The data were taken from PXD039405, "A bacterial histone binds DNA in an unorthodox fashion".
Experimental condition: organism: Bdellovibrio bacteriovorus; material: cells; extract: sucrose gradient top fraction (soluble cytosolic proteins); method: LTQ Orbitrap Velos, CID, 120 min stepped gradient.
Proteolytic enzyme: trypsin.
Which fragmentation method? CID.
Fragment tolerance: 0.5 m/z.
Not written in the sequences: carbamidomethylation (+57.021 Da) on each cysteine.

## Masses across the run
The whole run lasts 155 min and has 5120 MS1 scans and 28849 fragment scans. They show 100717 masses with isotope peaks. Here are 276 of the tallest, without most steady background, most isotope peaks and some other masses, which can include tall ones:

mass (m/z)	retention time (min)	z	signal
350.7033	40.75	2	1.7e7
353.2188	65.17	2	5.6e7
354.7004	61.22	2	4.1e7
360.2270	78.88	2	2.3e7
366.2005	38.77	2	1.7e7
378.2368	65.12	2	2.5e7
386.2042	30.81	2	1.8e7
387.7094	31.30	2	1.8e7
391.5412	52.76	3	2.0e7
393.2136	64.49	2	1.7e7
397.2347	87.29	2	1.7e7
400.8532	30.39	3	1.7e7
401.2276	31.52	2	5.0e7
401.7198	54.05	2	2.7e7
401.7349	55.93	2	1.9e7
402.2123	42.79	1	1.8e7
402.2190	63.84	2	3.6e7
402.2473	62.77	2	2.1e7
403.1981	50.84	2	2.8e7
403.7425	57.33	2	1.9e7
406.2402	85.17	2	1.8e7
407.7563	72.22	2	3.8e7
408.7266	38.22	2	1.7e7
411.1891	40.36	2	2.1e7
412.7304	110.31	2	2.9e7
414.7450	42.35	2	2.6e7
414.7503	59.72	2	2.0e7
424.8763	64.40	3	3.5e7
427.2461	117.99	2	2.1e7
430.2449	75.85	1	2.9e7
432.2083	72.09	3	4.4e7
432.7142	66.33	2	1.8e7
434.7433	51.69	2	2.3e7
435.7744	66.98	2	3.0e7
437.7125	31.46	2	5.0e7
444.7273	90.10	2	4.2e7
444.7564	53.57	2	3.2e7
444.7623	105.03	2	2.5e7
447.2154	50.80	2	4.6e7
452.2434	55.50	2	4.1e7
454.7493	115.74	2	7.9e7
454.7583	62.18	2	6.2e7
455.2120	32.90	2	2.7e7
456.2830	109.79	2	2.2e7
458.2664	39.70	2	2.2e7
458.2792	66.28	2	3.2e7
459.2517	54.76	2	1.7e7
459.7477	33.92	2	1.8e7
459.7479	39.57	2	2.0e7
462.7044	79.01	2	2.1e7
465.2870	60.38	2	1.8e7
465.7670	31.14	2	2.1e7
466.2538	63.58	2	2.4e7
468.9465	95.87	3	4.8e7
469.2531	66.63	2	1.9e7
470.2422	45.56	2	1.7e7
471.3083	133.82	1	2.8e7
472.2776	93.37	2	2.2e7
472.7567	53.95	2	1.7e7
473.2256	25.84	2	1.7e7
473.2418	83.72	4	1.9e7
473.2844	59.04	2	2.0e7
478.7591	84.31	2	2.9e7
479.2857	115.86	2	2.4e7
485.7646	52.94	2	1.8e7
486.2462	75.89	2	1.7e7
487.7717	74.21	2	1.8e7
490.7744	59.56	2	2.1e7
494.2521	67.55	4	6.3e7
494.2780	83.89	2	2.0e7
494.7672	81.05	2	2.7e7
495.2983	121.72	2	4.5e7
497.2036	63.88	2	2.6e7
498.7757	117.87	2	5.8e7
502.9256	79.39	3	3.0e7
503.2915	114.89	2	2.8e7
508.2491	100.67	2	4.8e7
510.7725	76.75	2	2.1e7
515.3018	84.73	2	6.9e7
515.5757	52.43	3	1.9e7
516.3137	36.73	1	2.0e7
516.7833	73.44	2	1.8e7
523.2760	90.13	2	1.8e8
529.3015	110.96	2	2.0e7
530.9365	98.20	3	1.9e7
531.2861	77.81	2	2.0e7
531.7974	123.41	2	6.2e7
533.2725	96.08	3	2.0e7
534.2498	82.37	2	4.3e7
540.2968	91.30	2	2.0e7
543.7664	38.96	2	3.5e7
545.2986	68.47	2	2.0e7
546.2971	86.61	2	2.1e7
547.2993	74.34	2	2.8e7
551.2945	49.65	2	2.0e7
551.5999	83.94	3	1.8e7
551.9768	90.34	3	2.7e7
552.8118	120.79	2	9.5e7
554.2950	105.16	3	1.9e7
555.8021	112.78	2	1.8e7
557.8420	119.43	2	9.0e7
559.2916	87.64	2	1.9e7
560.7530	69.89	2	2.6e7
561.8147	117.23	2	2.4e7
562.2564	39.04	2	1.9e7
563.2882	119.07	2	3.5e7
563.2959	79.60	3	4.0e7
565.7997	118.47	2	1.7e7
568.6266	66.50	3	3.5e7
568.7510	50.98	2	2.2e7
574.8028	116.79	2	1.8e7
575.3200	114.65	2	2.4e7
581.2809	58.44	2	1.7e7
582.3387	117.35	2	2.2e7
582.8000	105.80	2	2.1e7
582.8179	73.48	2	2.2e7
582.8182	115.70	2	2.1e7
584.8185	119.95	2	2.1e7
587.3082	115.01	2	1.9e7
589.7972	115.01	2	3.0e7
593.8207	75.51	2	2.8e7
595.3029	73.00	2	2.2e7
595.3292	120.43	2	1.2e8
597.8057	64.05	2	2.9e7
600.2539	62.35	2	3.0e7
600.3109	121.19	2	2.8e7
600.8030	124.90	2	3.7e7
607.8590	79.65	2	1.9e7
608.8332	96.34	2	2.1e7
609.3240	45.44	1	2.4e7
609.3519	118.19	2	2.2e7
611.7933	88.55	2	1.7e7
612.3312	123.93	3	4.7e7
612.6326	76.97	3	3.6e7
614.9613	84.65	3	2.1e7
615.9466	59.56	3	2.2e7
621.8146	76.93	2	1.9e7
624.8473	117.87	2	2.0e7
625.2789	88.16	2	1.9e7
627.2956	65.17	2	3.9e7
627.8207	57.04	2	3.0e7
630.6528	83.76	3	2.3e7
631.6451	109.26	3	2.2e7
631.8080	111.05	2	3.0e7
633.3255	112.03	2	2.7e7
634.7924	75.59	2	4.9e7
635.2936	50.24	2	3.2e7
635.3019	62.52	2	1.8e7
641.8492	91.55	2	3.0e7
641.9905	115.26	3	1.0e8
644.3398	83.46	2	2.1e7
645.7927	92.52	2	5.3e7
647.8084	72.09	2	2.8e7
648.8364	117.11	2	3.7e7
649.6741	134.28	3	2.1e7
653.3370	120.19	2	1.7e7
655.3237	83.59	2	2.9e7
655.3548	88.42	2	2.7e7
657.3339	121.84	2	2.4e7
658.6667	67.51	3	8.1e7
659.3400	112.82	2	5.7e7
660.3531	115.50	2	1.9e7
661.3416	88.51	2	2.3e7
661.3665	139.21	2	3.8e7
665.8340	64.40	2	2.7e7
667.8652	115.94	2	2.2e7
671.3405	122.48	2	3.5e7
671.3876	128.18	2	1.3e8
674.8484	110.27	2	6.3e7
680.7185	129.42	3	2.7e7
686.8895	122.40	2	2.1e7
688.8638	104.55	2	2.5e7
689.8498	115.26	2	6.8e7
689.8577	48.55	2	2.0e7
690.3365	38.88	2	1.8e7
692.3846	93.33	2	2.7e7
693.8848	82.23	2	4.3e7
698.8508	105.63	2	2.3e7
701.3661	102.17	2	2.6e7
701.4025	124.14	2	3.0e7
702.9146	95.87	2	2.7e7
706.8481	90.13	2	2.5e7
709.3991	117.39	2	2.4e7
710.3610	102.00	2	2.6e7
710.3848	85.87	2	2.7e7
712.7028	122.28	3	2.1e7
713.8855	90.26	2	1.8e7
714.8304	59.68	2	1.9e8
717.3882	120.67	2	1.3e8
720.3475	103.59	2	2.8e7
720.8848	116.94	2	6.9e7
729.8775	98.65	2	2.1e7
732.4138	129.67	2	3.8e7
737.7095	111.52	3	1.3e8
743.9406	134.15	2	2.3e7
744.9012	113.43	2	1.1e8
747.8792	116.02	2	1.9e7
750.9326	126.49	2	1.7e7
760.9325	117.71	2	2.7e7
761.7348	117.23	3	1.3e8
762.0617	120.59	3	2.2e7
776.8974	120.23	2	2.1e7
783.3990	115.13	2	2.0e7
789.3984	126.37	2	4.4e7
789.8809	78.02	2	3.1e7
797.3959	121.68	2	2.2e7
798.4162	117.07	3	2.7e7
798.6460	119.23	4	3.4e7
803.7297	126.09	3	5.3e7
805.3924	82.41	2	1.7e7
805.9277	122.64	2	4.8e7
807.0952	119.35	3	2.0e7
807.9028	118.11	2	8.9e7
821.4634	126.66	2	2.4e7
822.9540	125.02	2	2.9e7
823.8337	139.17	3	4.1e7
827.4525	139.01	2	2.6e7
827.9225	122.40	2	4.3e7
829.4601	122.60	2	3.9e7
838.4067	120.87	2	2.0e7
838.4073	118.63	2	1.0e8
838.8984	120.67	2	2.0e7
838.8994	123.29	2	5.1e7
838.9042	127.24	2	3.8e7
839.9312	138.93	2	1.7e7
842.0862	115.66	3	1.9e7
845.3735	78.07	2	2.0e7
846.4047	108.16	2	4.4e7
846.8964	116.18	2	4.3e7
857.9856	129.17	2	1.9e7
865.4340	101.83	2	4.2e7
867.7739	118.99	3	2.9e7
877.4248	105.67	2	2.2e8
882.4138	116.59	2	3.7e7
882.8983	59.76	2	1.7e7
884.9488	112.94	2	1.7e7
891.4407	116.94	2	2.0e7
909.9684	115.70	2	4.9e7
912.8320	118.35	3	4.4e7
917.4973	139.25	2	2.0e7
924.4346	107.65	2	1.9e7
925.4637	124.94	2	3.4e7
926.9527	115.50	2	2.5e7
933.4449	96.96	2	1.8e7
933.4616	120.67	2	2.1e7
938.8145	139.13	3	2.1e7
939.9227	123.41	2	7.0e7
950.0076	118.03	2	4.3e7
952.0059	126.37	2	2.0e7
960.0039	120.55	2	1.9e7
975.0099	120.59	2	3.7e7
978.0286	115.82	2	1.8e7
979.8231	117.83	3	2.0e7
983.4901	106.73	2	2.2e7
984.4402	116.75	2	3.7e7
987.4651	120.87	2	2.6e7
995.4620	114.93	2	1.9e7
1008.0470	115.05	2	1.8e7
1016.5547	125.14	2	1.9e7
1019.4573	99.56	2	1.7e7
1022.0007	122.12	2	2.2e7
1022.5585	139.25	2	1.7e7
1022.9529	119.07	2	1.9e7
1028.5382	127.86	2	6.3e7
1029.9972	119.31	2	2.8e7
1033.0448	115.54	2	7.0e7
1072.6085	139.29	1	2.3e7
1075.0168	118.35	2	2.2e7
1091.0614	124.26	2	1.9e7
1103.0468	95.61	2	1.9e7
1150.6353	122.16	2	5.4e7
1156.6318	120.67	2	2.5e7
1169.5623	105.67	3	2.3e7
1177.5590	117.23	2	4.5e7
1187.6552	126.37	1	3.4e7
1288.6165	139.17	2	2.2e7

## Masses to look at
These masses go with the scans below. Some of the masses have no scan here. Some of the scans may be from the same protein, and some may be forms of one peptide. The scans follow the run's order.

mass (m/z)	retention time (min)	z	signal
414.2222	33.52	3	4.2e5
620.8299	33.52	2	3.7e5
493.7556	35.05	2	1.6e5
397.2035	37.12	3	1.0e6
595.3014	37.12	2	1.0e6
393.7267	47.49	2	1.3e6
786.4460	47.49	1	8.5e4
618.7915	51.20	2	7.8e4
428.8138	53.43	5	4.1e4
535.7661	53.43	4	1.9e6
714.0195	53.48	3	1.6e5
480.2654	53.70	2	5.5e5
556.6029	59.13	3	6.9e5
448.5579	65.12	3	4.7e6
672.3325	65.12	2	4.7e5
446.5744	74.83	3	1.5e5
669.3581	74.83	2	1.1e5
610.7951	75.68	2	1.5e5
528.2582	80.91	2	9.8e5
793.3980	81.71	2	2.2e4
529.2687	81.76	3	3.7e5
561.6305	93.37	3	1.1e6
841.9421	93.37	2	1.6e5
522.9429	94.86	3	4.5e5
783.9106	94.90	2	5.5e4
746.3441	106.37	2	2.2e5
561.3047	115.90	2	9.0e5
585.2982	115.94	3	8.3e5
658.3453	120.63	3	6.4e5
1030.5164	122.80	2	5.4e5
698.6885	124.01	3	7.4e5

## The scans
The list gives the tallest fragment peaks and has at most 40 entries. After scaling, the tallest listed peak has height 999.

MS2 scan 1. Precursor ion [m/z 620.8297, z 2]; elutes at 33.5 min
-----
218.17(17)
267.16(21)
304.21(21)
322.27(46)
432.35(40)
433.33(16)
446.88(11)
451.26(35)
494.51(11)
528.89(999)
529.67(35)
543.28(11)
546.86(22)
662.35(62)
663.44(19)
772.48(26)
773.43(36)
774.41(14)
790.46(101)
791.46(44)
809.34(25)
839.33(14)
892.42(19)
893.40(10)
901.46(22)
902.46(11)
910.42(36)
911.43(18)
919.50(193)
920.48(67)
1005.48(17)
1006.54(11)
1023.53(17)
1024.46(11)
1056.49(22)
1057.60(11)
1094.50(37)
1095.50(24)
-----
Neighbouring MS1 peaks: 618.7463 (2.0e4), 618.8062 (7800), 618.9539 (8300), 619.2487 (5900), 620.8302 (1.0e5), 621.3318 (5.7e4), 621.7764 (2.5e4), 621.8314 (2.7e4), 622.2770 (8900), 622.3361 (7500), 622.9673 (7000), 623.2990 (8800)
Peak annotations:
- 218.17: y2
- 432.35: y4
- 790.46: y7
- 919.50: y8
- 1056.49: y9
- 528.89: y9(2+)
- 322.27: b3
- 451.26: b4
- 809.34: b7
- 910.42: b8
- 1023.53: b9
- 1094.50: b10
- 772.48: y7-H2O
- 773.43: y7-NH3
- 901.46: y8-H2O
- 304.21: b3-H2O
- 892.42: b8-H2O
- 1005.48: b9-H2O
- 774.41: y7-NH3 M+1
- 911.43: b8 M+1
- 920.48: y8 M+1
- 1024.46: b9 M+1
- 1057.60: y9 M+1
- 1095.50: b10 M+1
Candidate sequences:
- LAHEQTETLAK: 99%

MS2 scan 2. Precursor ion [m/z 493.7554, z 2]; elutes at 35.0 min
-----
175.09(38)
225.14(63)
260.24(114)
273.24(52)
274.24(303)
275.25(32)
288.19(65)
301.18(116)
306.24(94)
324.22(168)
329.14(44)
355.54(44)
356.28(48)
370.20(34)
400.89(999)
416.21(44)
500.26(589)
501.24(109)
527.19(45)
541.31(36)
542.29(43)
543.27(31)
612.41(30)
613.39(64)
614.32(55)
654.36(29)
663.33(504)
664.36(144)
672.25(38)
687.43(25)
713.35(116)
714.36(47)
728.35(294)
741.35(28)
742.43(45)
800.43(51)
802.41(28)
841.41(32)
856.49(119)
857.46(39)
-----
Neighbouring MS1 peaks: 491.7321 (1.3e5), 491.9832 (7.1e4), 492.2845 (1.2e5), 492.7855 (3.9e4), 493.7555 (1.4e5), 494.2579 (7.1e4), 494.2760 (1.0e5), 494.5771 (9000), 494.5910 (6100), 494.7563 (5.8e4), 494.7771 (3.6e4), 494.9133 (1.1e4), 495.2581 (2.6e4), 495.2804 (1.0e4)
Peak annotations:
- 175.09: y1
- 274.24: y2
- 500.26: y4
- 663.33: y5
- 800.43: y6
- 400.89: y6(2+)
- 324.22: b3
- 713.35: b6
- 306.24: b3-H2O
- 501.24: y4 M+1
- 664.36: y5 M+1
- 714.36: b6 M+1
Candidate sequences:
- VSHYPEVR: 99%

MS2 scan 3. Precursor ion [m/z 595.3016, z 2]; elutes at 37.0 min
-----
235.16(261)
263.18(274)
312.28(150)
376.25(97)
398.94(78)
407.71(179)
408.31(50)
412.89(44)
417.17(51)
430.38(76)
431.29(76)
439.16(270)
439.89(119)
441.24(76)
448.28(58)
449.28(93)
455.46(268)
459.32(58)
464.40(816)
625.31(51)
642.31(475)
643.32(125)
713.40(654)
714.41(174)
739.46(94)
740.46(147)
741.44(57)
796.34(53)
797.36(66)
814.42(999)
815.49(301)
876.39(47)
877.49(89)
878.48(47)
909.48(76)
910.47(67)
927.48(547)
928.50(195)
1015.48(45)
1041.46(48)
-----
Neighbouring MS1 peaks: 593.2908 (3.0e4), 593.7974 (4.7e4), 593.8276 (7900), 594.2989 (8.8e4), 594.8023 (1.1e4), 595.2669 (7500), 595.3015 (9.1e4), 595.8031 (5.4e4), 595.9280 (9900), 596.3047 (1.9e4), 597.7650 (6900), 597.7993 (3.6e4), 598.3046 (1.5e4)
Peak annotations:
- 312.28: y2
- 441.24: y3
- 642.31: y5
- 713.40: y6
- 814.42: y7
- 407.71: y7(2+)
- 927.48: y8
- 464.40: y8(2+)
- 263.18: b2
- 376.25: b3
- 878.48: b8
- 1015.48: b9
- 625.31: y5-NH3
- 796.34: y7-H2O
- 797.36: y7-NH3
- 909.48: y8-H2O
- 455.46: y8-H2O(2+)
- 459.32: b4-H2O
- 235.16: a2
- 449.28: a4
- 643.32: y5 M+1
- 714.41: y6 M+1
- 815.49: y7 M+1
- 928.50: y8 M+1
Candidate sequences:
- VYLTANSEHR: 99%

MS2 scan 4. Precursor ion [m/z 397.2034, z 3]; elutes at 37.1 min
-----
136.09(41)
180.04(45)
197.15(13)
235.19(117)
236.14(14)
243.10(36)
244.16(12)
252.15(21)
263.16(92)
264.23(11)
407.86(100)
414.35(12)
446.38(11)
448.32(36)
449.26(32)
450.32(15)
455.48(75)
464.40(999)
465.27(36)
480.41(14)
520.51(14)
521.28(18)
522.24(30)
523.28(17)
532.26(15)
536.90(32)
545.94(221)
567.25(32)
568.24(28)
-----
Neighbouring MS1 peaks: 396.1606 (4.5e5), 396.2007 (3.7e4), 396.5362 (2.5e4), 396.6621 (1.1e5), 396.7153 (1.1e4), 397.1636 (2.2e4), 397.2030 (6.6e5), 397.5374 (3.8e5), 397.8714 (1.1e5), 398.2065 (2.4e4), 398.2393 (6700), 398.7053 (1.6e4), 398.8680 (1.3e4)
Same neutral mass as scan 3, in a different charge state and at about the same time. Shared peaks include scan 3's b2, y7(2+) and y8(2+).
Peak annotations:
- 407.86: y7(2+)
- 464.40: y8(2+)
- 545.94: y9(2+)
- 263.16: b2
- 536.90: y9-H2O(2+)
- 235.19: a2
- 136.09: immonium Y
Candidate sequences:
- VYLTANSEHR: 90%

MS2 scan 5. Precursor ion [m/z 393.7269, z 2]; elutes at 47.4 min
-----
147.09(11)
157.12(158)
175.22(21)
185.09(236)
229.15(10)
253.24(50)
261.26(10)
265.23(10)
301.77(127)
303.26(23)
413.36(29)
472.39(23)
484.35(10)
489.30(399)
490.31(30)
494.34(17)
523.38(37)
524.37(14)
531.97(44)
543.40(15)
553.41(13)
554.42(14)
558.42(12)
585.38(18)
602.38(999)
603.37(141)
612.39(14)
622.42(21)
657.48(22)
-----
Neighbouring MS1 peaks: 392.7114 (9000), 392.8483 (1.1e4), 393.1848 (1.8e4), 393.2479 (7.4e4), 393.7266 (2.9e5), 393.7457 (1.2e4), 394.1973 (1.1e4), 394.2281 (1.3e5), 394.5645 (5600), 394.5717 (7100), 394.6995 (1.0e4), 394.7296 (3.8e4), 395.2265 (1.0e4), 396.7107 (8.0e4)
Peak annotations:
- 175.22: y1
- 303.26: y2
- 489.30: y4
- 602.38: y5
- 301.77: y5(2+)
- 185.09: b2
- 413.36: b4
- 484.35: b5
- 612.39: b6
- 472.39: y4-NH3
- 157.12: y1-H2O or a2
- 490.31: y4 M+1
- 603.37: y5 M+1
Candidate sequences:
- ALLDAQR: 95%

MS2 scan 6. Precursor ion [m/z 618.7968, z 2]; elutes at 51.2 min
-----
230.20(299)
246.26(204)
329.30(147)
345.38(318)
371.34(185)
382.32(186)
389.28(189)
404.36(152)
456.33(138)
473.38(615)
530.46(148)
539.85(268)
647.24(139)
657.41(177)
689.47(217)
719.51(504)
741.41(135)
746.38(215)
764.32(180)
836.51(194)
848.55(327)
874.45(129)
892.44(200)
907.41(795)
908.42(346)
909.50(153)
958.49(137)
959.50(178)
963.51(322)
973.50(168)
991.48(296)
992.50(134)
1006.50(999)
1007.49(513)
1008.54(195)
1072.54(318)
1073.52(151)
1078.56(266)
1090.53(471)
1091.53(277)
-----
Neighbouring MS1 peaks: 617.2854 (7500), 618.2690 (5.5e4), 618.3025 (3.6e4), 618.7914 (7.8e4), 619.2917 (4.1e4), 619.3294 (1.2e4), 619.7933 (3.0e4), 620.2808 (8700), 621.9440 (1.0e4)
Peak annotations:
- 246.26: y2
- 345.38: y3
- 473.38: y4
- 719.51: y6
- 848.55: y7
- 963.51: y8
- 1078.56: y9
- 539.85: y9(2+)
- 389.28: b4
- 764.32: b7
- 892.44: b8
- 991.48: b9
- 1090.53: b10
- 456.33: y4-NH3
- 371.34: b4-H2O
- 647.24: b6-H2O
- 746.38: b7-H2O
- 874.45: b8-H2O
- 973.50: b9-H2O
- 1072.54: b10-H2O
- 992.50: b9 M+1
- 1091.53: b10 M+1
Candidate sequences:
- GTDDEM(+15.99)VQVVK: 99%

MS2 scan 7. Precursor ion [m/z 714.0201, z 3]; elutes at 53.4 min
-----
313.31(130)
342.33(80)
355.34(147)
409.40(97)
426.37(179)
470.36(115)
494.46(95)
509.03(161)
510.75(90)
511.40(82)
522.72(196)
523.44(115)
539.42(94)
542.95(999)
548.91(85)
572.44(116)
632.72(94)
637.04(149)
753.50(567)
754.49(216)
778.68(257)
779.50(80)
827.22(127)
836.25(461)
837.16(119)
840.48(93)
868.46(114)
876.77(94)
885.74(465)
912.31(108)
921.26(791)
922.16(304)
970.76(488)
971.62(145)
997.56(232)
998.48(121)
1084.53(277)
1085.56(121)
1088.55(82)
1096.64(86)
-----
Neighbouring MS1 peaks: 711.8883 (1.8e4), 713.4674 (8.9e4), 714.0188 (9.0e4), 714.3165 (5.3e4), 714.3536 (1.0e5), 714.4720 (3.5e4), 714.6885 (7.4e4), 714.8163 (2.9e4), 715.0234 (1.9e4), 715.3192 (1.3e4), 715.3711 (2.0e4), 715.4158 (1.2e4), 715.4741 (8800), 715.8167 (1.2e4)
Peak annotations:
- 753.50: y7
- 868.46: y8
- 997.56: y9
- 1096.64: y10
- 548.91: y10(2+)
- 778.68: y14(2+)
- 836.25: y15(2+)
- 885.74: y16(2+)
- 921.26: y17(2+)
- 970.76: y18(2+)
- 470.36: b5
- 522.72: b10(2+)
- 572.44: b11(2+)
- 637.04: b12(2+)
- 754.49: y7 M+1
- 998.48: y9 M+1
Candidate sequences:
- SLVAVDHNAHVEDPSHEGVK: 99%

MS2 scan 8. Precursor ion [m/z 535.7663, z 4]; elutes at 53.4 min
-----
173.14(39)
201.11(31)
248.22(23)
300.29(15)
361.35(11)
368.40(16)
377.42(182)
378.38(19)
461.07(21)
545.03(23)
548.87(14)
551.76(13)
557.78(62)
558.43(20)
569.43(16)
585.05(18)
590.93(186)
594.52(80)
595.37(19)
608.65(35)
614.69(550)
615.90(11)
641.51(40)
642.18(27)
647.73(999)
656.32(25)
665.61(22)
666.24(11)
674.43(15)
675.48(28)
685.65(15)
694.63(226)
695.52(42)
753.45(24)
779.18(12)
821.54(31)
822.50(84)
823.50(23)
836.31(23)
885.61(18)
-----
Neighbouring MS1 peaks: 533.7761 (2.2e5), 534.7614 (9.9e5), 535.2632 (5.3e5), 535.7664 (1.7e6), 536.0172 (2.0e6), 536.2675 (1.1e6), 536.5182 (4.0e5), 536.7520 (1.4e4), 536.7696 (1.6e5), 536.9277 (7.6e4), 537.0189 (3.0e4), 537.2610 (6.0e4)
Peak annotations:
- 656.32: y6
- 753.45: y7
- 377.42: y7(2+)
- 557.78: y15(3+)
- 590.93: y16(3+)
- 614.69: y17(3+)
- 647.73: y18(3+)
- 201.11: b2
- 694.63: b13(2+)
- 173.14: a2
Candidate sequences:
- SLVAVDHNAHVEDPSHEGVK: 99%

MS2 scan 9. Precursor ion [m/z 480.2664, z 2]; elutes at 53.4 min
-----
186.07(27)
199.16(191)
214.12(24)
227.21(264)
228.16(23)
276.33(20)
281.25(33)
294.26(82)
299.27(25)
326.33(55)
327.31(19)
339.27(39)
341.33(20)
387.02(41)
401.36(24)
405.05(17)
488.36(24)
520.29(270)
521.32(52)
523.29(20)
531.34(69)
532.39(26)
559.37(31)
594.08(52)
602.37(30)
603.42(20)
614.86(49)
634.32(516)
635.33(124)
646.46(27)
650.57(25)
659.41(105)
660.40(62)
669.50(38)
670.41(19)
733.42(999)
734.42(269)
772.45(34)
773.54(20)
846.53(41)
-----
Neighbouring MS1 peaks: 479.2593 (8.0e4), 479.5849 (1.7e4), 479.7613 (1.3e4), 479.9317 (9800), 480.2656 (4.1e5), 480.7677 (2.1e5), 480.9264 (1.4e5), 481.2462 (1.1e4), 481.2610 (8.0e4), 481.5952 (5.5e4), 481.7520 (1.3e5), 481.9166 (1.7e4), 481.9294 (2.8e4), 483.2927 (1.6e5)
Peak annotations:
- 520.29: y4
- 634.32: y5
- 733.42: y6
- 846.53: y7
- 227.21: b2
- 326.33: b3
- 199.16: a2
- 521.32: y4 M+1
- 635.33: y5 M+1
- 734.42: y6 M+1
Candidate sequences:
- LLVNPM(+15.99)EK: 99%

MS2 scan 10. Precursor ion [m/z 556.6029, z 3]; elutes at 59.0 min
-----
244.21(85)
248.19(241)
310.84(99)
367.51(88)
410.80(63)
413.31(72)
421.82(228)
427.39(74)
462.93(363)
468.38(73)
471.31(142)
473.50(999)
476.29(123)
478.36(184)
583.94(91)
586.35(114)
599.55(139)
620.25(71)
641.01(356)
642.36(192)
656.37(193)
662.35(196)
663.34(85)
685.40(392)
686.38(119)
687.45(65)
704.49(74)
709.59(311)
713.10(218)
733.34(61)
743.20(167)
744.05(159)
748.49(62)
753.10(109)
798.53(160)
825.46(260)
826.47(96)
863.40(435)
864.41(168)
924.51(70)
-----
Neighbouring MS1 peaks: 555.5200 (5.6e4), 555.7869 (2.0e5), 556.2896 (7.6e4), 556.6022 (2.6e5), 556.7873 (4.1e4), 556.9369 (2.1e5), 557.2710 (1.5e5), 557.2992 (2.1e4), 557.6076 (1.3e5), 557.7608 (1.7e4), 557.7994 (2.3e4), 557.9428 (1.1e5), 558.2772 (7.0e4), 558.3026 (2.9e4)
Peak annotations:
- 244.21: y2
- 471.31: y4
- 586.35: y5
- 685.40: y6
- 798.53: y7
- 468.38: y8(2+)
- 583.94: y10(2+)
- 641.01: y11(2+)
- 709.59: y12(2+)
- 473.50: y12(3+)
- 753.10: y13(2+)
- 733.34: b6
- 367.51: b6(2+)
- 599.55: b10(2+)
- 656.37: b11(2+)
- 713.10: b12(2+)
- 686.38: y6 M+1
Candidate sequences:
- YSHNACHLVDNLPK: 99%

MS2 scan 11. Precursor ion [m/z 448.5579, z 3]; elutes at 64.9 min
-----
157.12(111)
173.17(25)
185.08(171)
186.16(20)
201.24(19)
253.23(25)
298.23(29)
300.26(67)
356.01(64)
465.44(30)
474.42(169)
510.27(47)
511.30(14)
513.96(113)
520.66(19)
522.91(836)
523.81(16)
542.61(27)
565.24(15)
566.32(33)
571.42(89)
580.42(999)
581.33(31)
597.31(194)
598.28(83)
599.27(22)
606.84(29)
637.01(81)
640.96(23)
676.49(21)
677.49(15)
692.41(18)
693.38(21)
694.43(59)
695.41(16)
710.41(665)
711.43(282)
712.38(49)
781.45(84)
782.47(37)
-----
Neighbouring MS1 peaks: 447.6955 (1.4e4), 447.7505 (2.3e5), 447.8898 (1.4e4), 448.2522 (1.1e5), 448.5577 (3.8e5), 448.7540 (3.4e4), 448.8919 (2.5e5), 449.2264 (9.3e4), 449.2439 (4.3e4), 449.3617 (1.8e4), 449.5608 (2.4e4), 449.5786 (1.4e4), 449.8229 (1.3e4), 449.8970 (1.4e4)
Peak annotations:
- 580.42: y4
- 474.42: y7(2+)
- 522.91: y8(2+)
- 637.01: y10(2+)
- 185.08: b2
- 300.26: b3
- 465.44: y7-H2O(2+)
- 513.96: y8-H2O(2+)
- 571.42: y9-H2O(2+)
- 157.12: a2 or y1-H2O
- 581.33: y4 M+1
Candidate sequences:
- ALDPHTELYER: 99%

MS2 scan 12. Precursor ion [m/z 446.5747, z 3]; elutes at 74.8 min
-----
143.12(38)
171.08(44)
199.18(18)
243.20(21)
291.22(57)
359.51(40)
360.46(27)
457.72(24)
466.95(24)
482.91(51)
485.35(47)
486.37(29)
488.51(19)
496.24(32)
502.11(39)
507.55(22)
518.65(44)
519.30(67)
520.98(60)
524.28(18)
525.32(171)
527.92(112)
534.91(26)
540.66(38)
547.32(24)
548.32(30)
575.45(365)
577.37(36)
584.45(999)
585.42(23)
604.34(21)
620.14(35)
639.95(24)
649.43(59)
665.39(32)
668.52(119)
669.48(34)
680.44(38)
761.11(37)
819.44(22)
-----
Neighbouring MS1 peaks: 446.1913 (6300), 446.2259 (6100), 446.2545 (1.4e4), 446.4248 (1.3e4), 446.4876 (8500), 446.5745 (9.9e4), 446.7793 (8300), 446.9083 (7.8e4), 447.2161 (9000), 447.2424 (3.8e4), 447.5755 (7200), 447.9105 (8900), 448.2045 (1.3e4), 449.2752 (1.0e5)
Peak annotations:
- 291.22: y3
- 519.30: y5
- 527.92: y9(2+)
- 584.45: y10(2+)
- 171.08: b2
- 819.44: b7
- 466.95: b8(2+)
- 143.12: a2
- 575.45: y10-H2O(2+) or a5
Candidate sequences:
- GLIRYDTLDGSK: 99%

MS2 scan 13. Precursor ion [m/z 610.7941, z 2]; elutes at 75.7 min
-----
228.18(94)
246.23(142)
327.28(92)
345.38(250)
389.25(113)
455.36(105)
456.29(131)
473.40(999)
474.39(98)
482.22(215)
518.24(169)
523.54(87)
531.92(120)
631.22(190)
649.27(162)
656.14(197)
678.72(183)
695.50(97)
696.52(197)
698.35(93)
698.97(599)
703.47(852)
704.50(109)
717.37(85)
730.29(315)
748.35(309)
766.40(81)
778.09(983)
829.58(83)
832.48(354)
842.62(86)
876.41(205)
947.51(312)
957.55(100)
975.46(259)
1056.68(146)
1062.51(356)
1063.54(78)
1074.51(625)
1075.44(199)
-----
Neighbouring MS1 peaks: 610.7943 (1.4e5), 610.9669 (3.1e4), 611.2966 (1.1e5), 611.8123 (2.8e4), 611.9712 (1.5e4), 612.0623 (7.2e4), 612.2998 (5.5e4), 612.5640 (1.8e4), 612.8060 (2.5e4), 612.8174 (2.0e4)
Compared with scan 6, the neutral mass is about 16.01 Da lighter. The peaks in common include scan 6's b4, y2, y3 and y4. Shifted by that mass: that scan's b7 to 748.35, b8 to 876.41, b9 to 975.46, b10 to 1074.51, y6 to 703.47.
Peak annotations:
- 246.23: y2
- 345.38: y3
- 473.40: y4
- 703.47: y6
- 832.48: y7
- 947.51: y8
- 1062.51: y9
- 531.92: y9(2+)
- 389.25: b4
- 518.24: b5
- 649.27: b6
- 748.35: b7
- 876.41: b8
- 975.46: b9
- 1074.51: b10
- 228.18: y2-H2O
- 327.28: y3-H2O
- 455.36: y4-H2O
- 456.29: y4-NH3
- 631.22: b6-H2O
- 730.29: b7-H2O
- 957.55: b9-H2O
- 474.39: y4 M+1
- 704.50: y6 M+1
- 1063.54: y9 M+1
- 1075.44: b10 M+1
Candidate sequences:
- GTDDEMVQVVK: 99%

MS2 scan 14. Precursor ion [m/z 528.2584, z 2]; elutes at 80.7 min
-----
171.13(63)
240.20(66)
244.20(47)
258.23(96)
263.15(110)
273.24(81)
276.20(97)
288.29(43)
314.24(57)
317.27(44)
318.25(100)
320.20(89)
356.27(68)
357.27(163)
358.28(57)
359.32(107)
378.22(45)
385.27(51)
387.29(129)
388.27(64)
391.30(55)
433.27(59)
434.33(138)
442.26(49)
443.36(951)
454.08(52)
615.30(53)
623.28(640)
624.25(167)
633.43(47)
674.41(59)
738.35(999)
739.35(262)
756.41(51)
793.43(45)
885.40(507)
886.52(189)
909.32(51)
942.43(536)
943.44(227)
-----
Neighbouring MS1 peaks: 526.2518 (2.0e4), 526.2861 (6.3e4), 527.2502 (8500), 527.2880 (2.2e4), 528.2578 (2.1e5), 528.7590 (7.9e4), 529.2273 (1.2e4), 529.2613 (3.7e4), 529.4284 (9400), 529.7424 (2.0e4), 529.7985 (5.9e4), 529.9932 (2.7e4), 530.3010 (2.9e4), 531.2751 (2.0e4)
Peak annotations:
- 276.20: y2
- 623.28: y5
- 738.35: y6
- 885.40: y7
- 443.36: y7(2+)
- 942.43: y8
- 171.13: b2
- 318.25: b3
- 433.27: b4
- 633.43: b6
- 909.32: b8
- 258.23: y2-H2O
- 434.33: y7-H2O(2+)
- 615.30: b6-H2O
- 624.25: y5 M+1
- 739.35: y6 M+1
- 886.52: y7 M+1
- 943.44: y8 M+1
Candidate sequences:
- LGFDVTM(+15.99)EK: 99%

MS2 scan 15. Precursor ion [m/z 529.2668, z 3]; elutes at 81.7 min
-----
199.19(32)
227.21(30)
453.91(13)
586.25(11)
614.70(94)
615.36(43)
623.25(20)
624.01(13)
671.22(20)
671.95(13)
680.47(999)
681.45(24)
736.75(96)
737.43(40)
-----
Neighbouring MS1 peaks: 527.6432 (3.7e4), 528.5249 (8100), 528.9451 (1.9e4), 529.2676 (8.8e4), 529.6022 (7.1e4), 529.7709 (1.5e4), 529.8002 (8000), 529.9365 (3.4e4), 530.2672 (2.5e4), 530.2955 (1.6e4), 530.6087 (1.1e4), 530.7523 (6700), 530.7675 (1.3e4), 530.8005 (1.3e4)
Peak annotations:
- 614.70: y11(2+)
- 680.47: y12(2+)
- 736.75: y13(2+)
- 227.21: b2
- 671.22: y12-H2O(2+)
- 199.19: a2
Candidate sequences:
- ILMGSDDIDQHTLK: 90%

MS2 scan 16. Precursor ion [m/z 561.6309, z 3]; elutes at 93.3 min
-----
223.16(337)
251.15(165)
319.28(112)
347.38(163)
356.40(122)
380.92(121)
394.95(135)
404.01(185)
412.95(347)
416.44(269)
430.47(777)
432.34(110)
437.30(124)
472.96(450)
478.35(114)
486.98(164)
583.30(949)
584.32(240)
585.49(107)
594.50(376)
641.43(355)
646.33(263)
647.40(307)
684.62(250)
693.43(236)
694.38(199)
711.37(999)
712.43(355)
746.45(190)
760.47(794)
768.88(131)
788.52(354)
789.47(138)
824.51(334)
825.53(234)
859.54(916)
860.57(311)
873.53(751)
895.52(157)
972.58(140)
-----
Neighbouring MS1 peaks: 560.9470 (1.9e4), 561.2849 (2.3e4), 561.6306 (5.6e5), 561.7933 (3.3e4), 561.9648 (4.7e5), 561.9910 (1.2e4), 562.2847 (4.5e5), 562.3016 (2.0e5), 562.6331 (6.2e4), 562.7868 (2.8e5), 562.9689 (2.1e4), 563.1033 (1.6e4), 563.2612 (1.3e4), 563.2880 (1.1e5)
Peak annotations:
- 583.30: y5
- 711.37: y6
- 356.40: y6(2+)
- 824.51: y7
- 412.95: y7(2+)
- 895.52: y8
- 641.43: b5
- 788.52: b6
- 394.95: b6(2+)
- 859.54: b7
- 430.47: b7(2+)
- 972.58: b8
- 486.98: b8(2+)
- 594.50: b10(2+)
- 768.88: b13(2+)
- 693.43: y6-H2O
- 404.01: y7-H2O(2+)
- 584.32: y5 M+1
- 712.43: y6 M+1
- 789.47: b6 M+1
- 860.57: b7 M+1
Candidate sequences:
- IREEIFALQSGYEK: 99%

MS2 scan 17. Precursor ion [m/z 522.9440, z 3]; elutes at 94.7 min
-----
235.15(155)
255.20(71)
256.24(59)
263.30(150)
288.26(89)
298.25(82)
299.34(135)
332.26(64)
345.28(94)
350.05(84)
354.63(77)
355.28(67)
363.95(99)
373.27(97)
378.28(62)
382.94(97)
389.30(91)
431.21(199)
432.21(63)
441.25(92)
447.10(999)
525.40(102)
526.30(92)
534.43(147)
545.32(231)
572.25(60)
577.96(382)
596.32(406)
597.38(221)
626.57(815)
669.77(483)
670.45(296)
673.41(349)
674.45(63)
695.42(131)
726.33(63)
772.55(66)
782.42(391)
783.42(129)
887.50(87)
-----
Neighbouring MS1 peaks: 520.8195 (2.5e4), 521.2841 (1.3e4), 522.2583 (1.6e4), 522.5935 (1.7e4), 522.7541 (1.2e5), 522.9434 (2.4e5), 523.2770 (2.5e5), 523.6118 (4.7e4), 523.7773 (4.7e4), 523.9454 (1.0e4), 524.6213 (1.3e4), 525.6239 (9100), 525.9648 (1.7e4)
Peak annotations:
- 389.30: y3
- 299.34: y5(2+)
- 726.33: y6
- 363.95: y6(2+)
- 534.43: y9(2+)
- 577.96: y10(2+)
- 626.57: y11(2+)
- 669.77: y12(2+)
- 447.10: y12(3+)
- 525.40: y9-H2O(2+)
- 298.25: b3-H2O
- 288.26: a3
Candidate sequences:
- EVSPSEVLEAHITR: 99%

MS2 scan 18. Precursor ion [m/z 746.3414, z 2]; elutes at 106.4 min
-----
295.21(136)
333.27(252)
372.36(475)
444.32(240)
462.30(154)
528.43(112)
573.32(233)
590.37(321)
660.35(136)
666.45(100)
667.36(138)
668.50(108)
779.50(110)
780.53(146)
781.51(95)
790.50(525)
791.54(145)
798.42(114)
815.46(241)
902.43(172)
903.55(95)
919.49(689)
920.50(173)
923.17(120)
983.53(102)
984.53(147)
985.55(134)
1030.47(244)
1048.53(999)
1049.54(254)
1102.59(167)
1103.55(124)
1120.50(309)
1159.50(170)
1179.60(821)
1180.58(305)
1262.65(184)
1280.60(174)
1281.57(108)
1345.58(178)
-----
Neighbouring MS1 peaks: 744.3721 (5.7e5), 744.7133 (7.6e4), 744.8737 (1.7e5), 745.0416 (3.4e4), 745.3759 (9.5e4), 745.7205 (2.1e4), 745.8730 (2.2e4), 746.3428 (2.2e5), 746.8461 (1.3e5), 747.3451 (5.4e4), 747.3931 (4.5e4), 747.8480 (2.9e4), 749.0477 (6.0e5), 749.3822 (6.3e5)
Peak annotations:
- 333.27: y2
- 462.30: y3
- 590.37: y4
- 790.50: y6
- 919.49: y7
- 1048.53: y8
- 1179.60: y9
- 1280.60: y10
- 573.32: b5
- 815.46: b7
- 902.43: b8
- 1030.47: b9
- 1159.50: b10
- 1345.58: b11
- 660.35: y5-NH3
- 1262.65: y10-H2O
- 295.21: b3-H2O
- 798.42: b7-NH3
- 444.32: b4 or y3-H2O
- 791.54: y6 M+1
- 903.55: b8 M+1
- 920.50: y7 M+1
- 1049.54: y8 M+1
- 1180.58: y9 M+1
- 1281.57: y10 M+1
Candidate sequences:
- NPTMEELSQEWK: 99%

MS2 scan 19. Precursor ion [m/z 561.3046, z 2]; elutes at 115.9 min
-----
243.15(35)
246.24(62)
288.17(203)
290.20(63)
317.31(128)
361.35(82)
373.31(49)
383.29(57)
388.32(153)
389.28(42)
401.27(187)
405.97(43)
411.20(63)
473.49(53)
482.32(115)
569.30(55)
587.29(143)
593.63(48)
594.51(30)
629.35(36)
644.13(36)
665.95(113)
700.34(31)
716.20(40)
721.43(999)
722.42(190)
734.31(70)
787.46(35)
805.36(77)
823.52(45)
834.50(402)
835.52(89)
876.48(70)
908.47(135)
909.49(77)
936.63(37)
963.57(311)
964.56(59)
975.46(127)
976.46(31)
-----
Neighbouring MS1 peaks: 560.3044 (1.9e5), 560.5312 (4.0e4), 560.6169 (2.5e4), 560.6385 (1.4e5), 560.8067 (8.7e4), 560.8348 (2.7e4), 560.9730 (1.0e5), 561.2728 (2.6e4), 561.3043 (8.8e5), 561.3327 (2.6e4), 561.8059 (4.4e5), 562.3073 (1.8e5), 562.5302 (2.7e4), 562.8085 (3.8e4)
Peak annotations:
- 246.24: y2
- 317.31: y3
- 388.32: y4
- 721.43: y6
- 361.35: y6(2+)
- 834.50: y7
- 963.57: y8
- 482.32: y8(2+)
- 288.17: b3
- 401.27: b4
- 587.29: b5
- 734.31: b6
- 805.36: b7
- 876.48: b8
- 975.46: b9
- 383.29: b4-H2O
- 569.30: b5-H2O
- 787.46: b7-H2O
- 373.31: a4
- 389.28: y4 M+1
- 722.42: y6 M+1
- 835.52: y7 M+1
- 964.56: y8 M+1
- 976.46: b9 M+1
Candidate sequences:
- SAELWFAAVK: 99%

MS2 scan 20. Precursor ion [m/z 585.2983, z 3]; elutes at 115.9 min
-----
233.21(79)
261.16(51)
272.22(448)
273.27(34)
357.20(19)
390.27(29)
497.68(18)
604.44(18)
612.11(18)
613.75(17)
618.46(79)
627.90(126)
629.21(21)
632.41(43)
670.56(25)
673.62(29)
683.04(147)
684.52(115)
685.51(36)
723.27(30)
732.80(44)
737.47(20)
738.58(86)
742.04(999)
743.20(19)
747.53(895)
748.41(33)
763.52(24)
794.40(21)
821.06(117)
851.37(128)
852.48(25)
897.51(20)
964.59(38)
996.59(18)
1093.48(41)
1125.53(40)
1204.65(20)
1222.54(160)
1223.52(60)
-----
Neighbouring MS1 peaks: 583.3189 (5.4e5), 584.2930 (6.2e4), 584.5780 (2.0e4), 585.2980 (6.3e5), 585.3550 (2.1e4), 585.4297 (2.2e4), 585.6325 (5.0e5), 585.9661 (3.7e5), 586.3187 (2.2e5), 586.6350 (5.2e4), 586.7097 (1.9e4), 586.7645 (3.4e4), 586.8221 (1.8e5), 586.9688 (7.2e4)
Peak annotations:
- 272.22: y2
- 618.46: y11(2+)
- 683.04: y12(2+)
- 747.53: y13(2+)
- 821.06: y14(2+)
- 261.16: b2
- 390.27: b3
- 632.41: b5
- 897.51: b8
- 996.59: b9
- 1125.53: b10
- 627.90: b11(2+)
- 684.52: b12(2+)
- 742.04: b13(2+)
- 738.58: y13-H2O(2+)
- 732.80: b13-H2O(2+)
- 233.21: a2
Candidate sequences:
- LFEELGAHVEELDPR: 99%

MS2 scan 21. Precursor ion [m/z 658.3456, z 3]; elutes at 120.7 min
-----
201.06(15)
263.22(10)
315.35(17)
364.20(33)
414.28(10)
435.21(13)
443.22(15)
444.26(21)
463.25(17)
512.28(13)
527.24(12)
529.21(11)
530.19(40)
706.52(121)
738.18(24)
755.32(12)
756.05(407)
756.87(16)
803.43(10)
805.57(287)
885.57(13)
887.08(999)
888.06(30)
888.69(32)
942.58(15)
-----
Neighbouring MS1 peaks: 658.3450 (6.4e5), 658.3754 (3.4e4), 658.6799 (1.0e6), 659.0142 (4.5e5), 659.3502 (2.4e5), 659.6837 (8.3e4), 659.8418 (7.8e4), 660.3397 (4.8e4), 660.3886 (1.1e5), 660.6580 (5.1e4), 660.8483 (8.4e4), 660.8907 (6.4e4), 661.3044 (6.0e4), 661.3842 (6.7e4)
Peak annotations:
- 706.52: y11(2+)
- 756.05: y12(2+)
- 805.57: y13(2+)
- 887.08: y14(2+)
- 364.20: b3
Candidate sequences:
- AEYVVNDALLYWNFKK: 90%

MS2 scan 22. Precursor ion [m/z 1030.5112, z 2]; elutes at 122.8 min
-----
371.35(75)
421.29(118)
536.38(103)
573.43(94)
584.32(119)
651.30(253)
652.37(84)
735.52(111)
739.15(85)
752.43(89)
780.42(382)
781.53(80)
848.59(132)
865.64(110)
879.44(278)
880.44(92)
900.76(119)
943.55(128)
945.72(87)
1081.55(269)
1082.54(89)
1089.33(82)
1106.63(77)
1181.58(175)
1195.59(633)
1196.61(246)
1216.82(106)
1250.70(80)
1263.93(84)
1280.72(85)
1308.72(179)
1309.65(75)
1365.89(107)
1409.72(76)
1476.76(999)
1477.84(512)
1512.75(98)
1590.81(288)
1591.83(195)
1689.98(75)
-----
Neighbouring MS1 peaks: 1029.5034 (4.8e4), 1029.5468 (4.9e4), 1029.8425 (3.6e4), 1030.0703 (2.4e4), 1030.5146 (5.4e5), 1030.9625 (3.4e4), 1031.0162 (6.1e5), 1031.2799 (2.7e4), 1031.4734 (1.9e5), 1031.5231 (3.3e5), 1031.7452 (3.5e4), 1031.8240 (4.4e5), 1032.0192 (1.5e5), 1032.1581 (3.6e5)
Peak annotations:
- 421.29: y3
- 536.38: y4
- 651.30: y5
- 780.42: y6
- 879.44: y7
- 1081.55: y9
- 1195.59: y10
- 1308.72: y11
- 1476.76: y13
- 739.15: y13(2+)
- 1590.81: y14
- 1689.98: y15
- 371.35: b3
- 584.32: b5
- 752.43: b7
- 865.64: b8
- 1181.58: b11
- 1280.72: b12
- 1409.72: b13
- 735.52: b7-NH3
- 848.59: b8-NH3
- 652.37: y5 M+1
- 781.53: y6 M+1
- 880.44: y7 M+1
- 1082.54: y9 M+1
- 1196.61: y10 M+1
- 1309.65: y11 M+1
- 1477.84: y13 M+1
- 1591.83: y14 M+1
Candidate sequences:
- IEQVNPALNAMVEDDFVR: 99%

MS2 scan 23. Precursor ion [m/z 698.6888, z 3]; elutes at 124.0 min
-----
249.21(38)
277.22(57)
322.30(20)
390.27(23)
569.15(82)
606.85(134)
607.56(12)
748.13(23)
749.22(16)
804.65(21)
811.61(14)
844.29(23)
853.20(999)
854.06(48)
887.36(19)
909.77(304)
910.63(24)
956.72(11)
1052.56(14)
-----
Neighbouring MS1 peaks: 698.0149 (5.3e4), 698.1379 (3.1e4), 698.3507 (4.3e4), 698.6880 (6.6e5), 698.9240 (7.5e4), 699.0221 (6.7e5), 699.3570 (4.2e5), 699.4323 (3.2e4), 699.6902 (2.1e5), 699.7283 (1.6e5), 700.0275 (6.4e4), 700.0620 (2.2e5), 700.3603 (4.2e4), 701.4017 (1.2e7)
Peak annotations:
- 322.30: y2
- 1052.56: y8
- 748.13: y12(2+)
- 804.65: y13(2+)
- 853.20: y14(2+)
- 569.15: y14(3+)
- 909.77: y15(2+)
- 606.85: y15(3+)
- 277.22: b2
- 390.27: b3
- 249.21: a2
Candidate sequences:
- YLLPLTGHFPFEQNDFR: 90%

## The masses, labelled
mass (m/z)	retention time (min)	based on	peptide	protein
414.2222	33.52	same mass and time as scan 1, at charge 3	LAHEQTETLAK	Putative amidase (Q6MJR1)
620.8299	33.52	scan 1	LAHEQTETLAK	Putative amidase (Q6MJR1)
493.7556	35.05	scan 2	VSHYPEVR	cmk
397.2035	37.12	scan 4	VYLTANSEHR	cmk
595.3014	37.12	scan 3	VYLTANSEHR	cmk
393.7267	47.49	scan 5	ALLDAQR	cmk
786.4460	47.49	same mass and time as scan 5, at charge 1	ALLDAQR	cmk
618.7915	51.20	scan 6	GTDDEM(+15.99)VQVVK	Putative amidase (Q6MJR1)
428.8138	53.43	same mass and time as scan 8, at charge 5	SLVAVDHNAHVEDPSHEGVK	Uncharacterized protein (Q6MKN2)
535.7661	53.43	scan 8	SLVAVDHNAHVEDPSHEGVK	Uncharacterized protein (Q6MKN2)
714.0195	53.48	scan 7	SLVAVDHNAHVEDPSHEGVK	Uncharacterized protein (Q6MKN2)
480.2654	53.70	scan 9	LLVNPM(+15.99)EK	Uncharacterized protein (Q6MKN2)
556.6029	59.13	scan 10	YSHNACHLVDNLPK	Uncharacterized protein (Q6MKN2)
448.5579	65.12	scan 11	ALDPHTELYER	Uncharacterized protein (Q6MKN2)
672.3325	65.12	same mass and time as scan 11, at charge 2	ALDPHTELYER	Uncharacterized protein (Q6MKN2)
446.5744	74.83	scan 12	GLIRYDTLDGSK	Iron-sulfur cluster-binding protein (Q6MK02)
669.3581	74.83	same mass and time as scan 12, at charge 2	GLIRYDTLDGSK	Iron-sulfur cluster-binding protein (Q6MK02)
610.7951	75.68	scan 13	GTDDEMVQVVK	Putative amidase (Q6MJR1)
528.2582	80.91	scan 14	LGFDVTM(+15.99)EK	Uncharacterized protein (Q6MKN2)
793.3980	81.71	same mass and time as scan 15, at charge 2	ILMGSDDIDQHTLK	Putative amidase (Q6MJR1)
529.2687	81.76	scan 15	ILMGSDDIDQHTLK	Putative amidase (Q6MJR1)
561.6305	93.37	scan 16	IREEIFALQSGYEK	Uncharacterized protein (Q6MKN2)
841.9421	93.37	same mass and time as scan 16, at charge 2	IREEIFALQSGYEK	Uncharacterized protein (Q6MKN2)
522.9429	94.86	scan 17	EVSPSEVLEAHITR	Putative amidase (Q6MJR1)
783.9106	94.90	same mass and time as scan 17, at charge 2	EVSPSEVLEAHITR	Putative amidase (Q6MJR1)
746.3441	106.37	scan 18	NPTMEELSQEWK	Putative amidase (Q6MJR1)
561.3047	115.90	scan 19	SAELWFAAVK	Putative amidase (Q6MJR1)
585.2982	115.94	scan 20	LFEELGAHVEELDPR	Putative amidase (Q6MJR1)
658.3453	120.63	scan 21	AEYVVNDALLYWNFKK	Uncharacterized protein (Q6MKN2)
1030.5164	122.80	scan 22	IEQVNPALNAMVEDDFVR	Putative amidase (Q6MJR1)
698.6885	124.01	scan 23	YLLPLTGHFPFEQNDFR	Putative amidase (Q6MJR1)

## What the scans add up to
- Scans 1, 6, 13, 15, 17, 18, 19, 20, 22 and 23: 9 peptides of Putative amidase (Bd2708, Q6MJR1). These scans cover residues 20-51, 55-65, 198-214, 243-268, 285-295, 300-314 and 319-328 of its 489 residues.
- Scans 2, 3, 4 and 5: 3 peptides of Cytidylate kinase (cmk, Q6MP09). These scans cover residues 100-107, 109-115 and 143-152 of its 217 residues.
- Scans 7, 8, 9, 10, 11, 14, 16 and 21: 7 peptides of Uncharacterized protein (Bd2356, Q6MKN2). These scans cover residues 8-16, 82-92, 183-202, 213-228, 246-253, 258-271 and 305-318 of its 352 residues.